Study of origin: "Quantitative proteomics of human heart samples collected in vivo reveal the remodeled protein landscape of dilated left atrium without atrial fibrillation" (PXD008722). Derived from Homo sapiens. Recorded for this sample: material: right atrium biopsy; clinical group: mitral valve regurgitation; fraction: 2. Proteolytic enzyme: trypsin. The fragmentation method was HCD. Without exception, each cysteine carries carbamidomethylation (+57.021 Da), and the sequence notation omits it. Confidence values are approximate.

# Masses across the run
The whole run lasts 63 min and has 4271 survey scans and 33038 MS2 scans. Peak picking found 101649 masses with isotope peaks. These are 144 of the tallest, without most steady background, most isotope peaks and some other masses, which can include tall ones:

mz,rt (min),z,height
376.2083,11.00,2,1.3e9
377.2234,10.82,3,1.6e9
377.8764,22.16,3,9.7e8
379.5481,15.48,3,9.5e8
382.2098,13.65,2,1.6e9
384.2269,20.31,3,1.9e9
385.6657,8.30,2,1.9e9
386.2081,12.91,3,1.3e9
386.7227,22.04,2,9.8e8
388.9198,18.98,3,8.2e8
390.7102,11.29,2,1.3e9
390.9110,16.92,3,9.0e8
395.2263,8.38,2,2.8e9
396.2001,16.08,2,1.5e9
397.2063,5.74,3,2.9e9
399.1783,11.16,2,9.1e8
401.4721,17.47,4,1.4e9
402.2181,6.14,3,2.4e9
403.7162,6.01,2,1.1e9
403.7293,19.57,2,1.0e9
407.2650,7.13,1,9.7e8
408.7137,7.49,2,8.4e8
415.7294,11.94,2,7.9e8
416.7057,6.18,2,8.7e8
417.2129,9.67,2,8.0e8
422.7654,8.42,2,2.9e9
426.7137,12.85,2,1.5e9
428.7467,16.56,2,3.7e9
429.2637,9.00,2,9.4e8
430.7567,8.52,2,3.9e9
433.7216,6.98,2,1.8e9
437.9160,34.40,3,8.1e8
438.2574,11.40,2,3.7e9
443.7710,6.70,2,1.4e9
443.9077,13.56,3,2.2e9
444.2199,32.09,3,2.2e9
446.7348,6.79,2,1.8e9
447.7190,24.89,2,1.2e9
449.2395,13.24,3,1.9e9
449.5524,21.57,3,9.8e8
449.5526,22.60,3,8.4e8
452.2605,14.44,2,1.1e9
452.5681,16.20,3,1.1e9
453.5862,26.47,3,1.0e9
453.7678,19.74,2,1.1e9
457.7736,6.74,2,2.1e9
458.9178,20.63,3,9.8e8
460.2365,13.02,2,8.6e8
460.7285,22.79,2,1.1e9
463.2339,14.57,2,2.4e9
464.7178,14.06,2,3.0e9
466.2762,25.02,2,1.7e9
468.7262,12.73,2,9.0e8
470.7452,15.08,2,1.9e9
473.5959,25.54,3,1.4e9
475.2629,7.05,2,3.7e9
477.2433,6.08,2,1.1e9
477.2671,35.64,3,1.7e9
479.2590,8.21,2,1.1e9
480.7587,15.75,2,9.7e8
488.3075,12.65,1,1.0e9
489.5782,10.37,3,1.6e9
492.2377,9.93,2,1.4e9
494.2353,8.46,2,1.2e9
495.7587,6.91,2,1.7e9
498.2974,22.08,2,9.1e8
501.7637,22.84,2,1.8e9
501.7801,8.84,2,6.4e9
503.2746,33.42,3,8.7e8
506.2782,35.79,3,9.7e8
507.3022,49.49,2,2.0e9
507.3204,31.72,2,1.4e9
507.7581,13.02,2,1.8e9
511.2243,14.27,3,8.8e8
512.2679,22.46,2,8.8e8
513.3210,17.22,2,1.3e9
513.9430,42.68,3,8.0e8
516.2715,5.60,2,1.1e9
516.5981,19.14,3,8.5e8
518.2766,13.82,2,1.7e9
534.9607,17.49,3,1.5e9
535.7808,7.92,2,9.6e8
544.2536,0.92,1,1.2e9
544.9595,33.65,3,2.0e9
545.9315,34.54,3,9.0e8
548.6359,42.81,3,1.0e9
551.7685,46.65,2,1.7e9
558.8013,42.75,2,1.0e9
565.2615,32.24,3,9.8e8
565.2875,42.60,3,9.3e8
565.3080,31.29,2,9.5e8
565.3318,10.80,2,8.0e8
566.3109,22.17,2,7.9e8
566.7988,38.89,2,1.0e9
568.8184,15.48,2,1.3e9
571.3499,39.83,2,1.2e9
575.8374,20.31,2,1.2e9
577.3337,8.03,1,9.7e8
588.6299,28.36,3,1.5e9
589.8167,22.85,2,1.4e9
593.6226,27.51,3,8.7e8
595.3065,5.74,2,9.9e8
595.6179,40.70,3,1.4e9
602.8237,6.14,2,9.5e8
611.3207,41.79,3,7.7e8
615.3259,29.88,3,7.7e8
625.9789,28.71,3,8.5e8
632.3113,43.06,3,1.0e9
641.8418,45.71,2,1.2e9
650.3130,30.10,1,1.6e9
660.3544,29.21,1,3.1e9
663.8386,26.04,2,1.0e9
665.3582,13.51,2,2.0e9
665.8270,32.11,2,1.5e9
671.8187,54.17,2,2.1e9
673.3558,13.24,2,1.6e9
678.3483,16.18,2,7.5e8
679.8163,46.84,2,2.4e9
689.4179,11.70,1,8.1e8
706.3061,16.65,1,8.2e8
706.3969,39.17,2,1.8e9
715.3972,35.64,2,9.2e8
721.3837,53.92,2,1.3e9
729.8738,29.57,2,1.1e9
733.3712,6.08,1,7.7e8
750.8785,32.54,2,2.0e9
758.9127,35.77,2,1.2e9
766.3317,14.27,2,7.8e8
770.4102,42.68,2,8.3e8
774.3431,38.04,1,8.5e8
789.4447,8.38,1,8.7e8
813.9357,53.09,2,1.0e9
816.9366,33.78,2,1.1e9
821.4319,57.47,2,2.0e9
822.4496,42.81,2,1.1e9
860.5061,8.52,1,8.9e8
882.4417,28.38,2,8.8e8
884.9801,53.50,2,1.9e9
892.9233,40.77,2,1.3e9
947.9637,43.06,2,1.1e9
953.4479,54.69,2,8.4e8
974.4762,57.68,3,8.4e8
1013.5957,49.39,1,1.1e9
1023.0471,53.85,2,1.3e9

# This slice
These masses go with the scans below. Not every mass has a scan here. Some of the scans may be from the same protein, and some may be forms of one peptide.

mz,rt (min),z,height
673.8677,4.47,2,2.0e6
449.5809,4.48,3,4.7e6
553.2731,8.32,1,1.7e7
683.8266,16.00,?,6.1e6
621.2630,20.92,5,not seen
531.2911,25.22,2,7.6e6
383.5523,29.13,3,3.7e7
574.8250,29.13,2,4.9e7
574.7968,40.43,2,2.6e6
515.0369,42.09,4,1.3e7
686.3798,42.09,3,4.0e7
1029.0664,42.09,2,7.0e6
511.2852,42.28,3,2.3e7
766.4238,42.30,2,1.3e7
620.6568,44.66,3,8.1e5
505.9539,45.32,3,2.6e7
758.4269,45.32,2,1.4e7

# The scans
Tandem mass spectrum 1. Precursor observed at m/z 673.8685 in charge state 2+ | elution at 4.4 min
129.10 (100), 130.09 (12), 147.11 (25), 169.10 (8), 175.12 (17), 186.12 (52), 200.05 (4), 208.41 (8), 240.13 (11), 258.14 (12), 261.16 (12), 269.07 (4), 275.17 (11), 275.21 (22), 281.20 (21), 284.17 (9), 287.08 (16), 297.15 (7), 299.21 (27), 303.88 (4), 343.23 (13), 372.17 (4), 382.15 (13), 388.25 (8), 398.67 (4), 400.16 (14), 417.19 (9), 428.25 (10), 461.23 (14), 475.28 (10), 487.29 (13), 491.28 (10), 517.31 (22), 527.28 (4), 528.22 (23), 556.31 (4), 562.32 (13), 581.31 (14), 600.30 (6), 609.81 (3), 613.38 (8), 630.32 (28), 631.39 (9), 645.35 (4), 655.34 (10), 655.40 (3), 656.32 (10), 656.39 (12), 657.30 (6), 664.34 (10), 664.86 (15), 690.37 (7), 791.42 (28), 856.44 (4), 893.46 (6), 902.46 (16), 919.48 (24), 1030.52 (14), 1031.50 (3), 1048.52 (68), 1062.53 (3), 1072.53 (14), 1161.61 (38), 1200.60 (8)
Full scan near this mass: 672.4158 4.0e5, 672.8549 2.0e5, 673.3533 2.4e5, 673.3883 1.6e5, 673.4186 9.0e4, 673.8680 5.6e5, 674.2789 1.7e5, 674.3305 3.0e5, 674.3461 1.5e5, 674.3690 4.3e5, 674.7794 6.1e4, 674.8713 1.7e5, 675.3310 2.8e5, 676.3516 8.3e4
Peptide: GKIEQTQASEKK
Posterior probability: 0.99
From: Laminin subunit alpha-4 (LAMA4, Q16363)
Fragment annotation: 147.11 = y1, 275.21 = y2, 491.28 = y4, 562.32 = y5, 690.37 = y6, 791.42 = y7, 919.48 = y8, 1048.52 = y9, 1161.61 = y10, 581.31 = y10^2, 645.35 = y11^2, 186.12 = b2, 299.21 = b3, 428.25 = b4, 556.31 = b5, 856.44 = b8, 1072.53 = b10, 1200.60 = b11, 129.10 = y1-18, 130.09 = y1-17, 902.46 = y8-17, 1030.52 = y9-18, 1031.50 = y9-17, 169.10 = b2-17, 281.20 = b3-18, 664.86 = parent-18^2, 240.13 = int(EK-18), 258.14 = int(EK)

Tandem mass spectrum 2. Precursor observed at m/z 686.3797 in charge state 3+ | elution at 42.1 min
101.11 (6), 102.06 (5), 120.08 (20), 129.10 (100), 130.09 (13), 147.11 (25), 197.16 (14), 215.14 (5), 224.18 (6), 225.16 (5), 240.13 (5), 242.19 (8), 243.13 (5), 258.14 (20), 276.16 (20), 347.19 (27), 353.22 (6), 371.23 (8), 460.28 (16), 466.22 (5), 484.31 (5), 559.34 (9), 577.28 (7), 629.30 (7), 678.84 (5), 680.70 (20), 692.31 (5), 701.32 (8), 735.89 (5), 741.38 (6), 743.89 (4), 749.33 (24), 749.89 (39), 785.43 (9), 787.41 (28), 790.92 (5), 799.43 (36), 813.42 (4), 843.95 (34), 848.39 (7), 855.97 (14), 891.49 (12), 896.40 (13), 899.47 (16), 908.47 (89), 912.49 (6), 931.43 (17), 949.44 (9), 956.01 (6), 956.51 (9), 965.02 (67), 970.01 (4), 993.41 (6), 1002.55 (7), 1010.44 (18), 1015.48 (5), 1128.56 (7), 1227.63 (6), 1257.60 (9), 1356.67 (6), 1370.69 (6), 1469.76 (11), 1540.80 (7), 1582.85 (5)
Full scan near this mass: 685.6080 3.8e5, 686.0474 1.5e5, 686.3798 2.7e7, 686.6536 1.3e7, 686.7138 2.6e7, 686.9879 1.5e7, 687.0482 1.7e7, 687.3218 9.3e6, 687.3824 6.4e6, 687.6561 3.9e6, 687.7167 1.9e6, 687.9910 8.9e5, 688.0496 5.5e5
Peptide: KLELSDNRVSGGLEVLAEK
Posterior probability: 0.99
From: Acidic leucine-rich nuclear phosphoprotein 32 family member A (ANP32A, P39687)
Fragment annotation: 147.11 = y1, 276.16 = y2, 347.19 = y3, 460.28 = y4, 559.34 = y5, 1002.55 = y10, 743.89 = y14^2, 787.41 = y15^2, 843.95 = y16^2, 908.47 = y17^2, 965.02 = y18^2, 242.19 = b2, 371.23 = b3, 484.31 = b4, 956.51 = b8, 749.89 = b14^2, 799.43 = b15^2, 855.97 = b16^2, 891.49 = b17^2, 956.01 = b18^2, 129.10 = y1-18, 130.09 = y1-17, 258.14 = y2-18, 1469.76 = y14-17, 899.47 = y17-18^2, 224.18 = b2-18, 225.16 = b2-17, 353.22 = b3-18, 741.38 = b14-17^2, 790.92 = b15-17^2, 101.11 = a1, 680.70 = parent-17^3, 215.14 = int(LE-28), 243.13 = int(LE), 102.06 = imm(E)
Apparently also in the isolation window: LYHSEAFTVNFGDTEEAK, charge 3, m/z 686.65; its peaks: 577.28 = y5, 692.31 = y6, 701.32 = b6, 749.33 = y7, 848.39 = b7, 896.40 = y8, 949.44 = b8, 1010.44 = y9

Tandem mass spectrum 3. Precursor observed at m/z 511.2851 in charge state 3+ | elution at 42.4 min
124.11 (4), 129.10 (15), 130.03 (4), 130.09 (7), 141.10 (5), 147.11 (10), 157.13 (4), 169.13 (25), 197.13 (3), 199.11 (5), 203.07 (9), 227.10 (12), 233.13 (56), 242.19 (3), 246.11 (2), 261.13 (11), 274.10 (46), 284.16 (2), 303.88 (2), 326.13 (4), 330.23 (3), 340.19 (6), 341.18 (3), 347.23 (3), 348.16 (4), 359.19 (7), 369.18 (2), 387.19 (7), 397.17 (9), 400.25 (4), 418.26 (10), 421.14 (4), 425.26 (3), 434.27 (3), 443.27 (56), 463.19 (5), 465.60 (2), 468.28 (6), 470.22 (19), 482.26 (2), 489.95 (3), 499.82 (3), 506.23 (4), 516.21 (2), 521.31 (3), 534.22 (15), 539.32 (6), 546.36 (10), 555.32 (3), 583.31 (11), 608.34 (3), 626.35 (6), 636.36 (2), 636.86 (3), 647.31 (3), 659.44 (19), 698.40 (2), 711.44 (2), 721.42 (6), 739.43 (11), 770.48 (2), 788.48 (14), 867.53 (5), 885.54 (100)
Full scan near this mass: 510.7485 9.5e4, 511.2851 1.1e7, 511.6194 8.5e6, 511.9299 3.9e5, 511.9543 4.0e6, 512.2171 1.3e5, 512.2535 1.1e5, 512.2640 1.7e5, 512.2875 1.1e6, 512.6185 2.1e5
Peptide: M[Oxidation]ISDAIPELKASIK
Posterior probability: 0.99
From: Malate dehydrogenase, mitochondrial (MDH2, P40926)
Fragment annotation: 147.11 = y1, 347.23 = y3, 418.26 = y4, 546.36 = y5, 659.44 = y6, 330.23 = y6^2, 788.48 = y7, 885.54 = y8, 443.27 = y8^2, 499.82 = y9^2, 636.36 = y12^2, 261.13 = b2, 348.16 = b3, 463.19 = b4, 534.22 = b5, 647.31 = b6, 129.10 = y1-18, 130.09 = y1-17, 242.19 = y2-18, 400.25 = y4-18, 770.48 = y7-18, 867.53 = y8-18, 434.27 = y8-18^2, 197.13 = b2-64, 284.16 = b3-64, 470.22 = b5-64, 516.21 = b5-18, 583.31 = b6-64, 233.13 = a2, 506.23 = a5, 489.95 = parent-64^3, 199.11 = int(PE-28), 203.07 = int(SD), 227.10 = int(PE), 274.10 = int(SDA), 340.19 = int(IPE), 387.19 = int(ISDA), 468.28 = int(PELK), 539.32 = int(PELKA), 626.35 = int(PELKAS), 636.86 = y12^2 iso1

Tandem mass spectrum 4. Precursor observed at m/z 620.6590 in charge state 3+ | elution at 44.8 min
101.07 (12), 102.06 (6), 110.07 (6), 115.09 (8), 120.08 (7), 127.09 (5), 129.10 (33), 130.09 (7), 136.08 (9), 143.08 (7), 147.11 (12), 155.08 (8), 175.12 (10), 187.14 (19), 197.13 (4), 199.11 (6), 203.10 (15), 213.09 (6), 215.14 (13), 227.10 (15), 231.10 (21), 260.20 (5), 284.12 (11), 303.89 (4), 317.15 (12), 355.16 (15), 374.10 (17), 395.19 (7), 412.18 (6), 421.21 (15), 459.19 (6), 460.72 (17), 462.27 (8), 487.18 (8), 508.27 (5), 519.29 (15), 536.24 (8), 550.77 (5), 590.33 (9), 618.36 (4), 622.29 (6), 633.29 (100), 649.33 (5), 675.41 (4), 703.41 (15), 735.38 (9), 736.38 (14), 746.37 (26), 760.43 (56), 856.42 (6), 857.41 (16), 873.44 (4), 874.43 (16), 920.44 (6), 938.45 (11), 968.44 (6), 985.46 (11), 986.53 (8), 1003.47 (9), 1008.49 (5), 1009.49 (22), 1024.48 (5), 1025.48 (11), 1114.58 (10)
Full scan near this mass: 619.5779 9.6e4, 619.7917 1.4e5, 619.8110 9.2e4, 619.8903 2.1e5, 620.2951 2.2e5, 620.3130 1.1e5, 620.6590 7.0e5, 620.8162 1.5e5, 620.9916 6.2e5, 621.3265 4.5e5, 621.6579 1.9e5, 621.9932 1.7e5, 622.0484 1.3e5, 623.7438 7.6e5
Peptide: none found

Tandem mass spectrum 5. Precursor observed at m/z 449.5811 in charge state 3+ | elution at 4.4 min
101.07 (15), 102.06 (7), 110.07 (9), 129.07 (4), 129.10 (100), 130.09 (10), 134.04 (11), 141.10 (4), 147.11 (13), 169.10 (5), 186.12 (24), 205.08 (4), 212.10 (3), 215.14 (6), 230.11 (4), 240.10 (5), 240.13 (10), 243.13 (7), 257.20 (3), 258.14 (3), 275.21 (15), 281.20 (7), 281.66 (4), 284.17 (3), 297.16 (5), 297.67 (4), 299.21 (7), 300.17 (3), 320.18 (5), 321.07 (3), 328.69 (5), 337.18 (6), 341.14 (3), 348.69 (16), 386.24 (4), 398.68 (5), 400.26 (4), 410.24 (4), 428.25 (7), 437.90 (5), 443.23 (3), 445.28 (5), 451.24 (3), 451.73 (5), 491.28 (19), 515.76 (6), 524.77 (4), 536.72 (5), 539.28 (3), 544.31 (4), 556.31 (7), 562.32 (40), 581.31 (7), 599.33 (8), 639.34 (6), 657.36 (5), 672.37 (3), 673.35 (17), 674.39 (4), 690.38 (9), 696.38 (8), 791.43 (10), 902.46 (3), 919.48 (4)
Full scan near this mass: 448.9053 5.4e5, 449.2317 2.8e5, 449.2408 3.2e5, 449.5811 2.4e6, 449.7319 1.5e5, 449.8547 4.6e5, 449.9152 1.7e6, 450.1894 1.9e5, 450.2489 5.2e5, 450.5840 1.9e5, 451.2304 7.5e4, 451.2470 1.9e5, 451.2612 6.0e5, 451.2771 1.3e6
The same neutral mass as scan 1, in a different charge state and at about the same time. The peaks in common include scan 1's y1, y2, y4, y5, y6, y7, y8 and y10^2.
Peptide: GKIEQTQASEKK
Posterior probability: 0.99
From: Laminin subunit alpha-4 (LAMA4, Q16363)
Fragment annotation: 147.11 = y1, 275.21 = y2, 491.28 = y4, 562.32 = y5, 281.66 = y5^2, 690.38 = y6, 791.43 = y7, 919.48 = y8, 524.77 = y9^2, 581.31 = y10^2, 186.12 = b2, 299.21 = b3, 428.25 = b4, 556.31 = b5, 657.36 = b6, 129.10 = y1-18, 130.09 = y1-17, 257.20 = y2-18, 386.24 = y3-18, 544.31 = y5-18, 672.37 = y6-18, 673.35 = y6-17, 337.18 = y6-17^2, 902.46 = y8-17, 451.24 = y8-18^2, 451.73 = y8-17^2, 515.76 = y9-18^2, 169.10 = b2-17, 281.20 = b3-18, 141.10 = b3-18^2, 410.24 = b4-18, 539.28 = b5-17, 639.34 = b6-18, 320.18 = b6-18^2, 400.26 = a4, 212.10 = int(QT-18), 215.14 = int(IE-28), 230.11 = int(QT), 240.13 = int(EK-18), 243.13 = int(IE), 258.14 = int(EK), 101.07 = imm(Q), 102.06 = imm(E)

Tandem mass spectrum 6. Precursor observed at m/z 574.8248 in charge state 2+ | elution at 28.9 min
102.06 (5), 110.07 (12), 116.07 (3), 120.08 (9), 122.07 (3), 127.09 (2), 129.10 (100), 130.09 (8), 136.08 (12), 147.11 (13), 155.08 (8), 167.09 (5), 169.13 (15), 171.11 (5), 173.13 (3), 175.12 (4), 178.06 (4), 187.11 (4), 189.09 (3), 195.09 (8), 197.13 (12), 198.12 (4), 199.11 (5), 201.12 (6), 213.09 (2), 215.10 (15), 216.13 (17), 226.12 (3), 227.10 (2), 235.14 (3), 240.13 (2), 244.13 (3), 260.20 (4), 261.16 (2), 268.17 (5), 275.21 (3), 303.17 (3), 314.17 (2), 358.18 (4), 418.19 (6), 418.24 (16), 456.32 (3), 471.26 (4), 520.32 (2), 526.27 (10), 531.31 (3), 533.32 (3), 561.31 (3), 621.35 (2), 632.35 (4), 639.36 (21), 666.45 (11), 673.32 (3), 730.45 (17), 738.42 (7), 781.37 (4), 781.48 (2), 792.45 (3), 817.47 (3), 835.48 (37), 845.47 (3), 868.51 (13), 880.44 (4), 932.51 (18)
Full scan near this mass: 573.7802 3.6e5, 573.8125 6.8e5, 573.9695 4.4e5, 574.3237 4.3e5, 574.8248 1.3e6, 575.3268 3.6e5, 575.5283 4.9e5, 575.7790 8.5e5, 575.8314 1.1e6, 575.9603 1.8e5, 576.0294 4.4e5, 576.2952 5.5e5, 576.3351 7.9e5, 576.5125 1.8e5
Peptide: VN[Deamidated]VPVIGGHAGK
Posterior probability: 0.98
From: Malate dehydrogenase, mitochondrial (MDH2, P40926)
Fragment annotation: 147.11 = y1, 526.27 = y6, 639.36 = y7, 738.42 = y8, 835.48 = y9, 418.24 = y9^2, 215.10 = b2, 314.17 = b3, 129.10 = y1-18, 130.09 = y1-17, 187.11 = a2, 561.31 = int(PVIGGH), 110.07 = imm(H)

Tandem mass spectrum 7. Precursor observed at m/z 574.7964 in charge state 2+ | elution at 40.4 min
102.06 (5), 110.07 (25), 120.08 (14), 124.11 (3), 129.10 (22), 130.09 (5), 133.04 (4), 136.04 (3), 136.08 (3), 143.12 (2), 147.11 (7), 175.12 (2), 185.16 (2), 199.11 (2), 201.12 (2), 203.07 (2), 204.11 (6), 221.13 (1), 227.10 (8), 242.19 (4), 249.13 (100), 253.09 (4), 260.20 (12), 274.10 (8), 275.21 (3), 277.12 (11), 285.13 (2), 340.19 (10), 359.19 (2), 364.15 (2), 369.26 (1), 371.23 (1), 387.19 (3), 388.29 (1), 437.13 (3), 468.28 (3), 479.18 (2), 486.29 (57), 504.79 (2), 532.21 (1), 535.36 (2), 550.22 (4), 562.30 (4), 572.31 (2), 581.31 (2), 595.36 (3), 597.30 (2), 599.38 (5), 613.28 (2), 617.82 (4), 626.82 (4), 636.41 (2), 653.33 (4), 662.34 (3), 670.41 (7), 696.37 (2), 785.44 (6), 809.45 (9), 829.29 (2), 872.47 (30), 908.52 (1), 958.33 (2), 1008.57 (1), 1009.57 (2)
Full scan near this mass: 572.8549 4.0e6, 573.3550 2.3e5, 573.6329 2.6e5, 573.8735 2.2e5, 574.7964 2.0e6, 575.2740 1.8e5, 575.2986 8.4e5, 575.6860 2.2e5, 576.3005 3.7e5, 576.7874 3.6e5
Peptide: M[Dioxidation]ISDAIPELK
Posterior probability: 0.85
From: Malate dehydrogenase, mitochondrial (MDH2, P40926)
Fragment annotation: 147.11 = y1, 260.20 = y2, 486.29 = y4, 599.38 = y5, 670.41 = y6, 785.44 = y7, 872.47 = y8, 277.12 = b2, 364.15 = b3, 479.18 = b4, 550.22 = b5, 129.10 = y1-18, 130.09 = y1-17, 242.19 = y2-18, 371.23 = y3-18, 468.28 = y4-18, 532.21 = b5-18, 136.04 = a1, 249.13 = a2, 199.11 = int(PE-28), 201.12 = int(IS), 203.07 = int(SD), 227.10 = int(PE), 274.10 = int(SDA), 340.19 = int(IPE), 387.19 = int(ISDA), 102.06 = imm(E)

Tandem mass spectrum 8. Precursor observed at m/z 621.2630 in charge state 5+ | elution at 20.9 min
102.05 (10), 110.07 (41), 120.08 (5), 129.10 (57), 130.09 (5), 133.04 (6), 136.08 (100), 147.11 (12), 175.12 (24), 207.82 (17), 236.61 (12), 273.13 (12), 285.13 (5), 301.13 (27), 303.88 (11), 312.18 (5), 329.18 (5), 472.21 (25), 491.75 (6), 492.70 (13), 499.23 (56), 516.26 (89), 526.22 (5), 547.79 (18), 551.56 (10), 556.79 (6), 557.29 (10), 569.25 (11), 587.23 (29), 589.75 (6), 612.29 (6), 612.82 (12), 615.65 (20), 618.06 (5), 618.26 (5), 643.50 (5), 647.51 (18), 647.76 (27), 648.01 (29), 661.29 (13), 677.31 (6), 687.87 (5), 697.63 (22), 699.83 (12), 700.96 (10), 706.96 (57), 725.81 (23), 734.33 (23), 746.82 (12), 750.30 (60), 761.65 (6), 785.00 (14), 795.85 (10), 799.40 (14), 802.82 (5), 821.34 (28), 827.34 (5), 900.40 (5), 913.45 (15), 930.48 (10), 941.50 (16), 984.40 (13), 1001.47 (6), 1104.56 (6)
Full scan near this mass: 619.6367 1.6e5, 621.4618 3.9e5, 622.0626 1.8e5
Peptide: RPFDPNDRCYECGEKGHYAYDCHR
Posterior probability: 0.99
From: Serine/arginine-rich splicing factor 7 (SRSF7, Q16629)
Fragment annotation: 175.12 = y1, 312.18 = y2, 472.21 = y3, 236.61 = y3^2, 587.23 = y4, 750.30 = y5, 821.34 = y6, 984.40 = y7, 492.70 = y7^2, 589.75 = y9^2, 746.82 = y12^2, 551.56 = y13^3, 516.26 = b4, 661.29 = b10^2, 725.81 = b11^2, 706.96 = b17^3, 785.00 = b19^3, 499.23 = b4-17, 273.13 = int(HY-28), 301.13 = int(HY), 102.05 = imm(E), 110.07 = imm(H), 120.08 = imm(F), 133.04 = imm(C(cam)), 136.08 = imm(Y)

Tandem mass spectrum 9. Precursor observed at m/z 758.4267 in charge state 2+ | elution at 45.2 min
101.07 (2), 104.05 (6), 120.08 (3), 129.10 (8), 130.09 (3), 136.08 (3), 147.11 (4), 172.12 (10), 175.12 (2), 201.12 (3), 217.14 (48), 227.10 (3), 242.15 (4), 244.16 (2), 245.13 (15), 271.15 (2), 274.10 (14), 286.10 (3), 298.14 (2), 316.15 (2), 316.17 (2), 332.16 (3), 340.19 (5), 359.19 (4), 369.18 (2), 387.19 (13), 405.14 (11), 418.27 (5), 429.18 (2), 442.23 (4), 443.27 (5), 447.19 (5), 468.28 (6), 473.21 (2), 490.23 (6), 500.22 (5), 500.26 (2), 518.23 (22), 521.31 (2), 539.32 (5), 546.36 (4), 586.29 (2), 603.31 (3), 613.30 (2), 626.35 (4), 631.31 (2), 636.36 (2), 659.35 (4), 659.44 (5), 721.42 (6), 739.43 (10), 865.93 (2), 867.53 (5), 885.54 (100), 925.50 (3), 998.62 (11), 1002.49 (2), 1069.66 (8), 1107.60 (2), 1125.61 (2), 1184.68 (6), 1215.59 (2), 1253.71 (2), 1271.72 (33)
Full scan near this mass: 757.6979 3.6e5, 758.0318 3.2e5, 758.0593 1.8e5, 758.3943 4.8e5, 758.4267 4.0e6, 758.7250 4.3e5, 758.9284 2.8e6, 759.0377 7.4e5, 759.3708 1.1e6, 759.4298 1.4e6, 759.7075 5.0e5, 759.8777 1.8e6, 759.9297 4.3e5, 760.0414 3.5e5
Compared with scan 3, the neutral mass is about 15.99 Da lighter. Recurring here: scan 3's y1, y4, y5, y6, y8, y8^2 and y12^2. Moved by the same mass: that scan's b2 to 245.13, b3 to 332.16, b4 to 447.19, b5 to 518.23, b6 to 631.31.
Peptide: MISDAIPELKASIK
Posterior probability: 0.99
From: Malate dehydrogenase, mitochondrial (MDH2, P40926)
Fragment annotation: 147.11 = y1, 418.27 = y4, 546.36 = y5, 659.44 = y6, 885.54 = y8, 443.27 = y8^2, 998.62 = y9, 1069.66 = y10, 1184.68 = y11, 1271.72 = y12, 636.36 = y12^2, 245.13 = b2, 332.16 = b3, 447.19 = b4, 518.23 = b5, 631.31 = b6, 129.10 = y1-18, 130.09 = y1-17, 867.53 = y8-18, 1253.71 = y12-18, 429.18 = b4-18, 500.22 = b5-18, 613.30 = b6-18, 217.14 = a2, 490.23 = a5, 603.31 = a6, 201.12 = int(IS), 227.10 = int(PE), 274.10 = int(SDA), 298.14 = int(ISD-18), 316.15 = int(ISD), 340.19 = int(IPE), 387.19 = int(ISDA), 468.28 = int(PELK), 539.32 = int(PELKA), 626.35 = int(PELKAS), 104.05 = imm(M)

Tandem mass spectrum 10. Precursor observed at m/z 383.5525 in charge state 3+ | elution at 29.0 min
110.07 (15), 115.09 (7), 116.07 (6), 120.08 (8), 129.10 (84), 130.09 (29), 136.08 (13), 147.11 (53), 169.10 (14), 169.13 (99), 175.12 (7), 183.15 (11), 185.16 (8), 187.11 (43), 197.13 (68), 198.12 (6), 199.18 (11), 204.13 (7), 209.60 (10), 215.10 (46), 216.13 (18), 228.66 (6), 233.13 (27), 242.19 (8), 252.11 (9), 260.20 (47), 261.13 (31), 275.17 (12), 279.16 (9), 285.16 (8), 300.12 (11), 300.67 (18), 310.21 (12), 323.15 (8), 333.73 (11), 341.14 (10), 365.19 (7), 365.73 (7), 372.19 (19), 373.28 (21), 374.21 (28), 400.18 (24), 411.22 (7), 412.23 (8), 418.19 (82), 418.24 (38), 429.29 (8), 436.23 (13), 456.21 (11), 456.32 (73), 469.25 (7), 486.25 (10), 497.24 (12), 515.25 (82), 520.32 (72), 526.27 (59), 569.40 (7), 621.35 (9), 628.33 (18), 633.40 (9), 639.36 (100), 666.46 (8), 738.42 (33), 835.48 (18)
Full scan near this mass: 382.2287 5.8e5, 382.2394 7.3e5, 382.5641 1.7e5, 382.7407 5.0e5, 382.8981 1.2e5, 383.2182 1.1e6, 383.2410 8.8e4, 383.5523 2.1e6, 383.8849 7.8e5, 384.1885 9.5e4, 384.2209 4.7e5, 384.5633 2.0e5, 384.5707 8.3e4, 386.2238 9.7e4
Same neutral mass as scan 6, in a different charge state and at about the same time. The peaks in common include scan 6's b2, y1, y6, y7, y8, y9 and y9^2.
Peptide: VN[Deamidated]VPVIGGHAGK
Posterior probability: 0.95
From: Malate dehydrogenase, mitochondrial (MDH2, P40926)
Fragment annotation: 147.11 = y1, 204.13 = y2, 275.17 = y3, 412.23 = y4, 469.25 = y5, 526.27 = y6, 639.36 = y7, 738.42 = y8, 835.48 = y9, 418.24 = y9^2, 279.16 = y9^3, 215.10 = b2, 411.22 = b4, 129.10 = y1-18, 130.09 = y1-17, 187.11 = a2, 252.11 = int(GGH), 310.21 = int(PVI), 323.15 = int(GGHA), 365.19 = int(IGGH), 110.07 = imm(H)
Apparently also in the isolation window: SKSDPIM[Oxidation]LLK, charge 3, m/z 383.22; its peaks: 216.13 = b2, 260.20 = y2, 373.28 = y3, 418.19 = b4, 515.25 = b5, 520.32 = y4, 628.33 = b6, 633.40 = y5

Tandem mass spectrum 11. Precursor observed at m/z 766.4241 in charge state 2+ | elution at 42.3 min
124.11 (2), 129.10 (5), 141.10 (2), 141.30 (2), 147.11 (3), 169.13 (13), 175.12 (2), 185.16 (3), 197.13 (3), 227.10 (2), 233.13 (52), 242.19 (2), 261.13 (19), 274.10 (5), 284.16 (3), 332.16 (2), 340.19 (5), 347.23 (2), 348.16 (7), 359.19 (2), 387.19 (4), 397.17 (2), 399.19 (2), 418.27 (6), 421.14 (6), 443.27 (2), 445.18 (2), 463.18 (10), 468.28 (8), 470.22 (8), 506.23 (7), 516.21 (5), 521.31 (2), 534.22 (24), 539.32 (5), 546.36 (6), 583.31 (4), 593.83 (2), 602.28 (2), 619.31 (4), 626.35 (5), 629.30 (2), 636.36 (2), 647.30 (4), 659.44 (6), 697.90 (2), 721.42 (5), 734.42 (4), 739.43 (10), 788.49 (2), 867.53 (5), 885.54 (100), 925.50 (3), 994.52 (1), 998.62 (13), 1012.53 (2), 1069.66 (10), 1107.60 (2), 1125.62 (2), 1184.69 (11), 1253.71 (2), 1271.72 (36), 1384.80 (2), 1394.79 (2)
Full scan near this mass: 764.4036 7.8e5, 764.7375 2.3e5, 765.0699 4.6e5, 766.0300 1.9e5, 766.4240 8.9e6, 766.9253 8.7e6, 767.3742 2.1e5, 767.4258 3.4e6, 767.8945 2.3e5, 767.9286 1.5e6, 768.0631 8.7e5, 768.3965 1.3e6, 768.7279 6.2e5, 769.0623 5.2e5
The same neutral mass as scan 3, in a different charge state and at about the same time. Recurring here: that scan's y3, y4, y5, y6, y7, y8, y8^2 and y12^2.
Peptide: M[Oxidation]ISDAIPELKASIK
Posterior probability: 0.99
From: Malate dehydrogenase, mitochondrial (MDH2, P40926)
Fragment annotation: 147.11 = y1, 347.23 = y3, 418.27 = y4, 546.36 = y5, 659.44 = y6, 788.49 = y7, 885.54 = y8, 443.27 = y8^2, 998.62 = y9, 1069.66 = y10, 1184.69 = y11, 1271.72 = y12, 636.36 = y12^2, 1384.80 = y13, 261.13 = b2, 348.16 = b3, 463.18 = b4, 534.22 = b5, 647.30 = b6, 129.10 = y1-18, 242.19 = y2-18, 867.53 = y8-18, 1253.71 = y12-18, 197.13 = b2-64, 284.16 = b3-64, 399.19 = b4-64, 445.18 = b4-18, 470.22 = b5-64, 516.21 = b5-18, 583.31 = b6-64, 629.30 = b6-18, 233.13 = a2, 506.23 = a5, 619.31 = a6, 734.42 = parent-64^2, 227.10 = int(PE), 274.10 = int(SDA), 340.19 = int(IPE), 387.19 = int(ISDA), 468.28 = int(PELK), 539.32 = int(PELKA), 626.35 = int(PELKAS)

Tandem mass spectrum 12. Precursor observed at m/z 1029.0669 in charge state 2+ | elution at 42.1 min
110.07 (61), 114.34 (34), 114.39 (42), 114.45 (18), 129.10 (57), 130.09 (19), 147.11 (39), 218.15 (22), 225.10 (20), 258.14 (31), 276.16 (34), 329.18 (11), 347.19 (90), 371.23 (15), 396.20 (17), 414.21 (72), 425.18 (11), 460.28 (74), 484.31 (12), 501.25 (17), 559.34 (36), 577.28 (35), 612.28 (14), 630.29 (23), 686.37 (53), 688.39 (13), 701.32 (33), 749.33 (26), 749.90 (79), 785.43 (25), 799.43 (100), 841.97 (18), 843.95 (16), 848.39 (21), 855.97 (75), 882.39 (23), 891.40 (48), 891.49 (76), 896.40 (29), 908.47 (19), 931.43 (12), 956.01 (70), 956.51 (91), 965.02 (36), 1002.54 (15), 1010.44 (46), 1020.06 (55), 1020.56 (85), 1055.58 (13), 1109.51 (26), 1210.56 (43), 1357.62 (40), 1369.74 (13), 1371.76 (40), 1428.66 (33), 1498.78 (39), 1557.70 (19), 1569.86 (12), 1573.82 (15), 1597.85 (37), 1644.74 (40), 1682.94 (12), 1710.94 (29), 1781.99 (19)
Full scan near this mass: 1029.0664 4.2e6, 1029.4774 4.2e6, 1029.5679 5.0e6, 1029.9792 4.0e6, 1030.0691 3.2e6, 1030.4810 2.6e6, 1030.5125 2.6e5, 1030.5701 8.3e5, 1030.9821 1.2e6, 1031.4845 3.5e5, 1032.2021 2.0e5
Same neutral mass as scan 2, at another charge and at about the same time. Recurring here: that scan's y2, y3, y4, y5, y10, y16^2, y17^2 and y18^2.
Peptide: KLELSDNRVSGGLEVLAEK
Posterior probability: 0.99
From: Acidic leucine-rich nuclear phosphoprotein 32 family member A (ANP32A, P39687)
Fragment annotation: 147.11 = y1, 276.16 = y2, 347.19 = y3, 460.28 = y4, 559.34 = y5, 688.39 = y6, 1002.54 = y10, 1371.76 = y13, 1573.82 = y15, 843.95 = y16^2, 908.47 = y17^2, 965.02 = y18^2, 371.23 = b3, 484.31 = b4, 686.37 = b6, 956.51 = b8, 1055.58 = b9, 1369.74 = b13, 1498.78 = b14, 749.90 = b14^2, 1597.85 = b15, 799.43 = b15^2, 1710.94 = b16, 855.97 = b16^2, 1781.99 = b17, 891.49 = b17^2, 956.01 = b18^2, 129.10 = y1-18, 130.09 = y1-17, 258.14 = y2-18, 329.18 = y3-18, 1569.86 = a15, 1682.94 = a16, 1020.06 = parent-18^2, 1020.56 = parent-17^2
Apparently also in the isolation window: LYHSEAFTVNFGDTEEAK, charge 2, m/z 1029.48; its peaks: 218.15 = y2, 414.21 = b3, 501.25 = b4, 577.28 = y5, 630.29 = b5, 701.32 = b6, 749.33 = y7, 848.39 = b7, 896.40 = y8, 1010.44 = y9, 1109.51 = y10, 1210.56 = y11, 1357.62 = y12, 1428.66 = y13, 1557.70 = y14, 1644.74 = y15

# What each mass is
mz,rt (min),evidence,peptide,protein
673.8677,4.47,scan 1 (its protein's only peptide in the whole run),GKIEQTQASEKK,LAMA4 (rests on one peptide)
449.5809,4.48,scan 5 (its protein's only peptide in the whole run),GKIEQTQASEKK,LAMA4 (rests on one peptide)
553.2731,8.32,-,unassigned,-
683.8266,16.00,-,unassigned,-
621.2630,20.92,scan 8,RPFDPNDRCYECGEKGHYAYDCHR,SRSF7
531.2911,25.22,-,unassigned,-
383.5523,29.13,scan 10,VN[Deamidated]VPVIGGHAGK,MDH2
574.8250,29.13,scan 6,VN[Deamidated]VPVIGGHAGK,MDH2
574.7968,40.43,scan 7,M[Dioxidation]ISDAIPELK,MDH2
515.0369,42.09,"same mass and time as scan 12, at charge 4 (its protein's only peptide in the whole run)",KLELSDNRVSGGLEVLAEK,ANP32A (rests on one peptide)
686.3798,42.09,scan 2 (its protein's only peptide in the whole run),KLELSDNRVSGGLEVLAEK,ANP32A (rests on one peptide)
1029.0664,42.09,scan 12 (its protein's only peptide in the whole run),KLELSDNRVSGGLEVLAEK,ANP32A (rests on one peptide)
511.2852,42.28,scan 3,M[Oxidation]ISDAIPELKASIK,MDH2
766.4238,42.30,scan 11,M[Oxidation]ISDAIPELKASIK,MDH2
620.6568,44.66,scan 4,unassigned,-
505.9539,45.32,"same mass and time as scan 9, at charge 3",MISDAIPELKASIK,MDH2
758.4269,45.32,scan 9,MISDAIPELKASIK,MDH2

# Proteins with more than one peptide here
- Scans 3, 6, 7, 9, 10 and 11: 3 peptides of Malate dehydrogenase, mitochondrial (MDH2, P40926). These scans cover residues 192-203 and 315-328 of its 338 residues.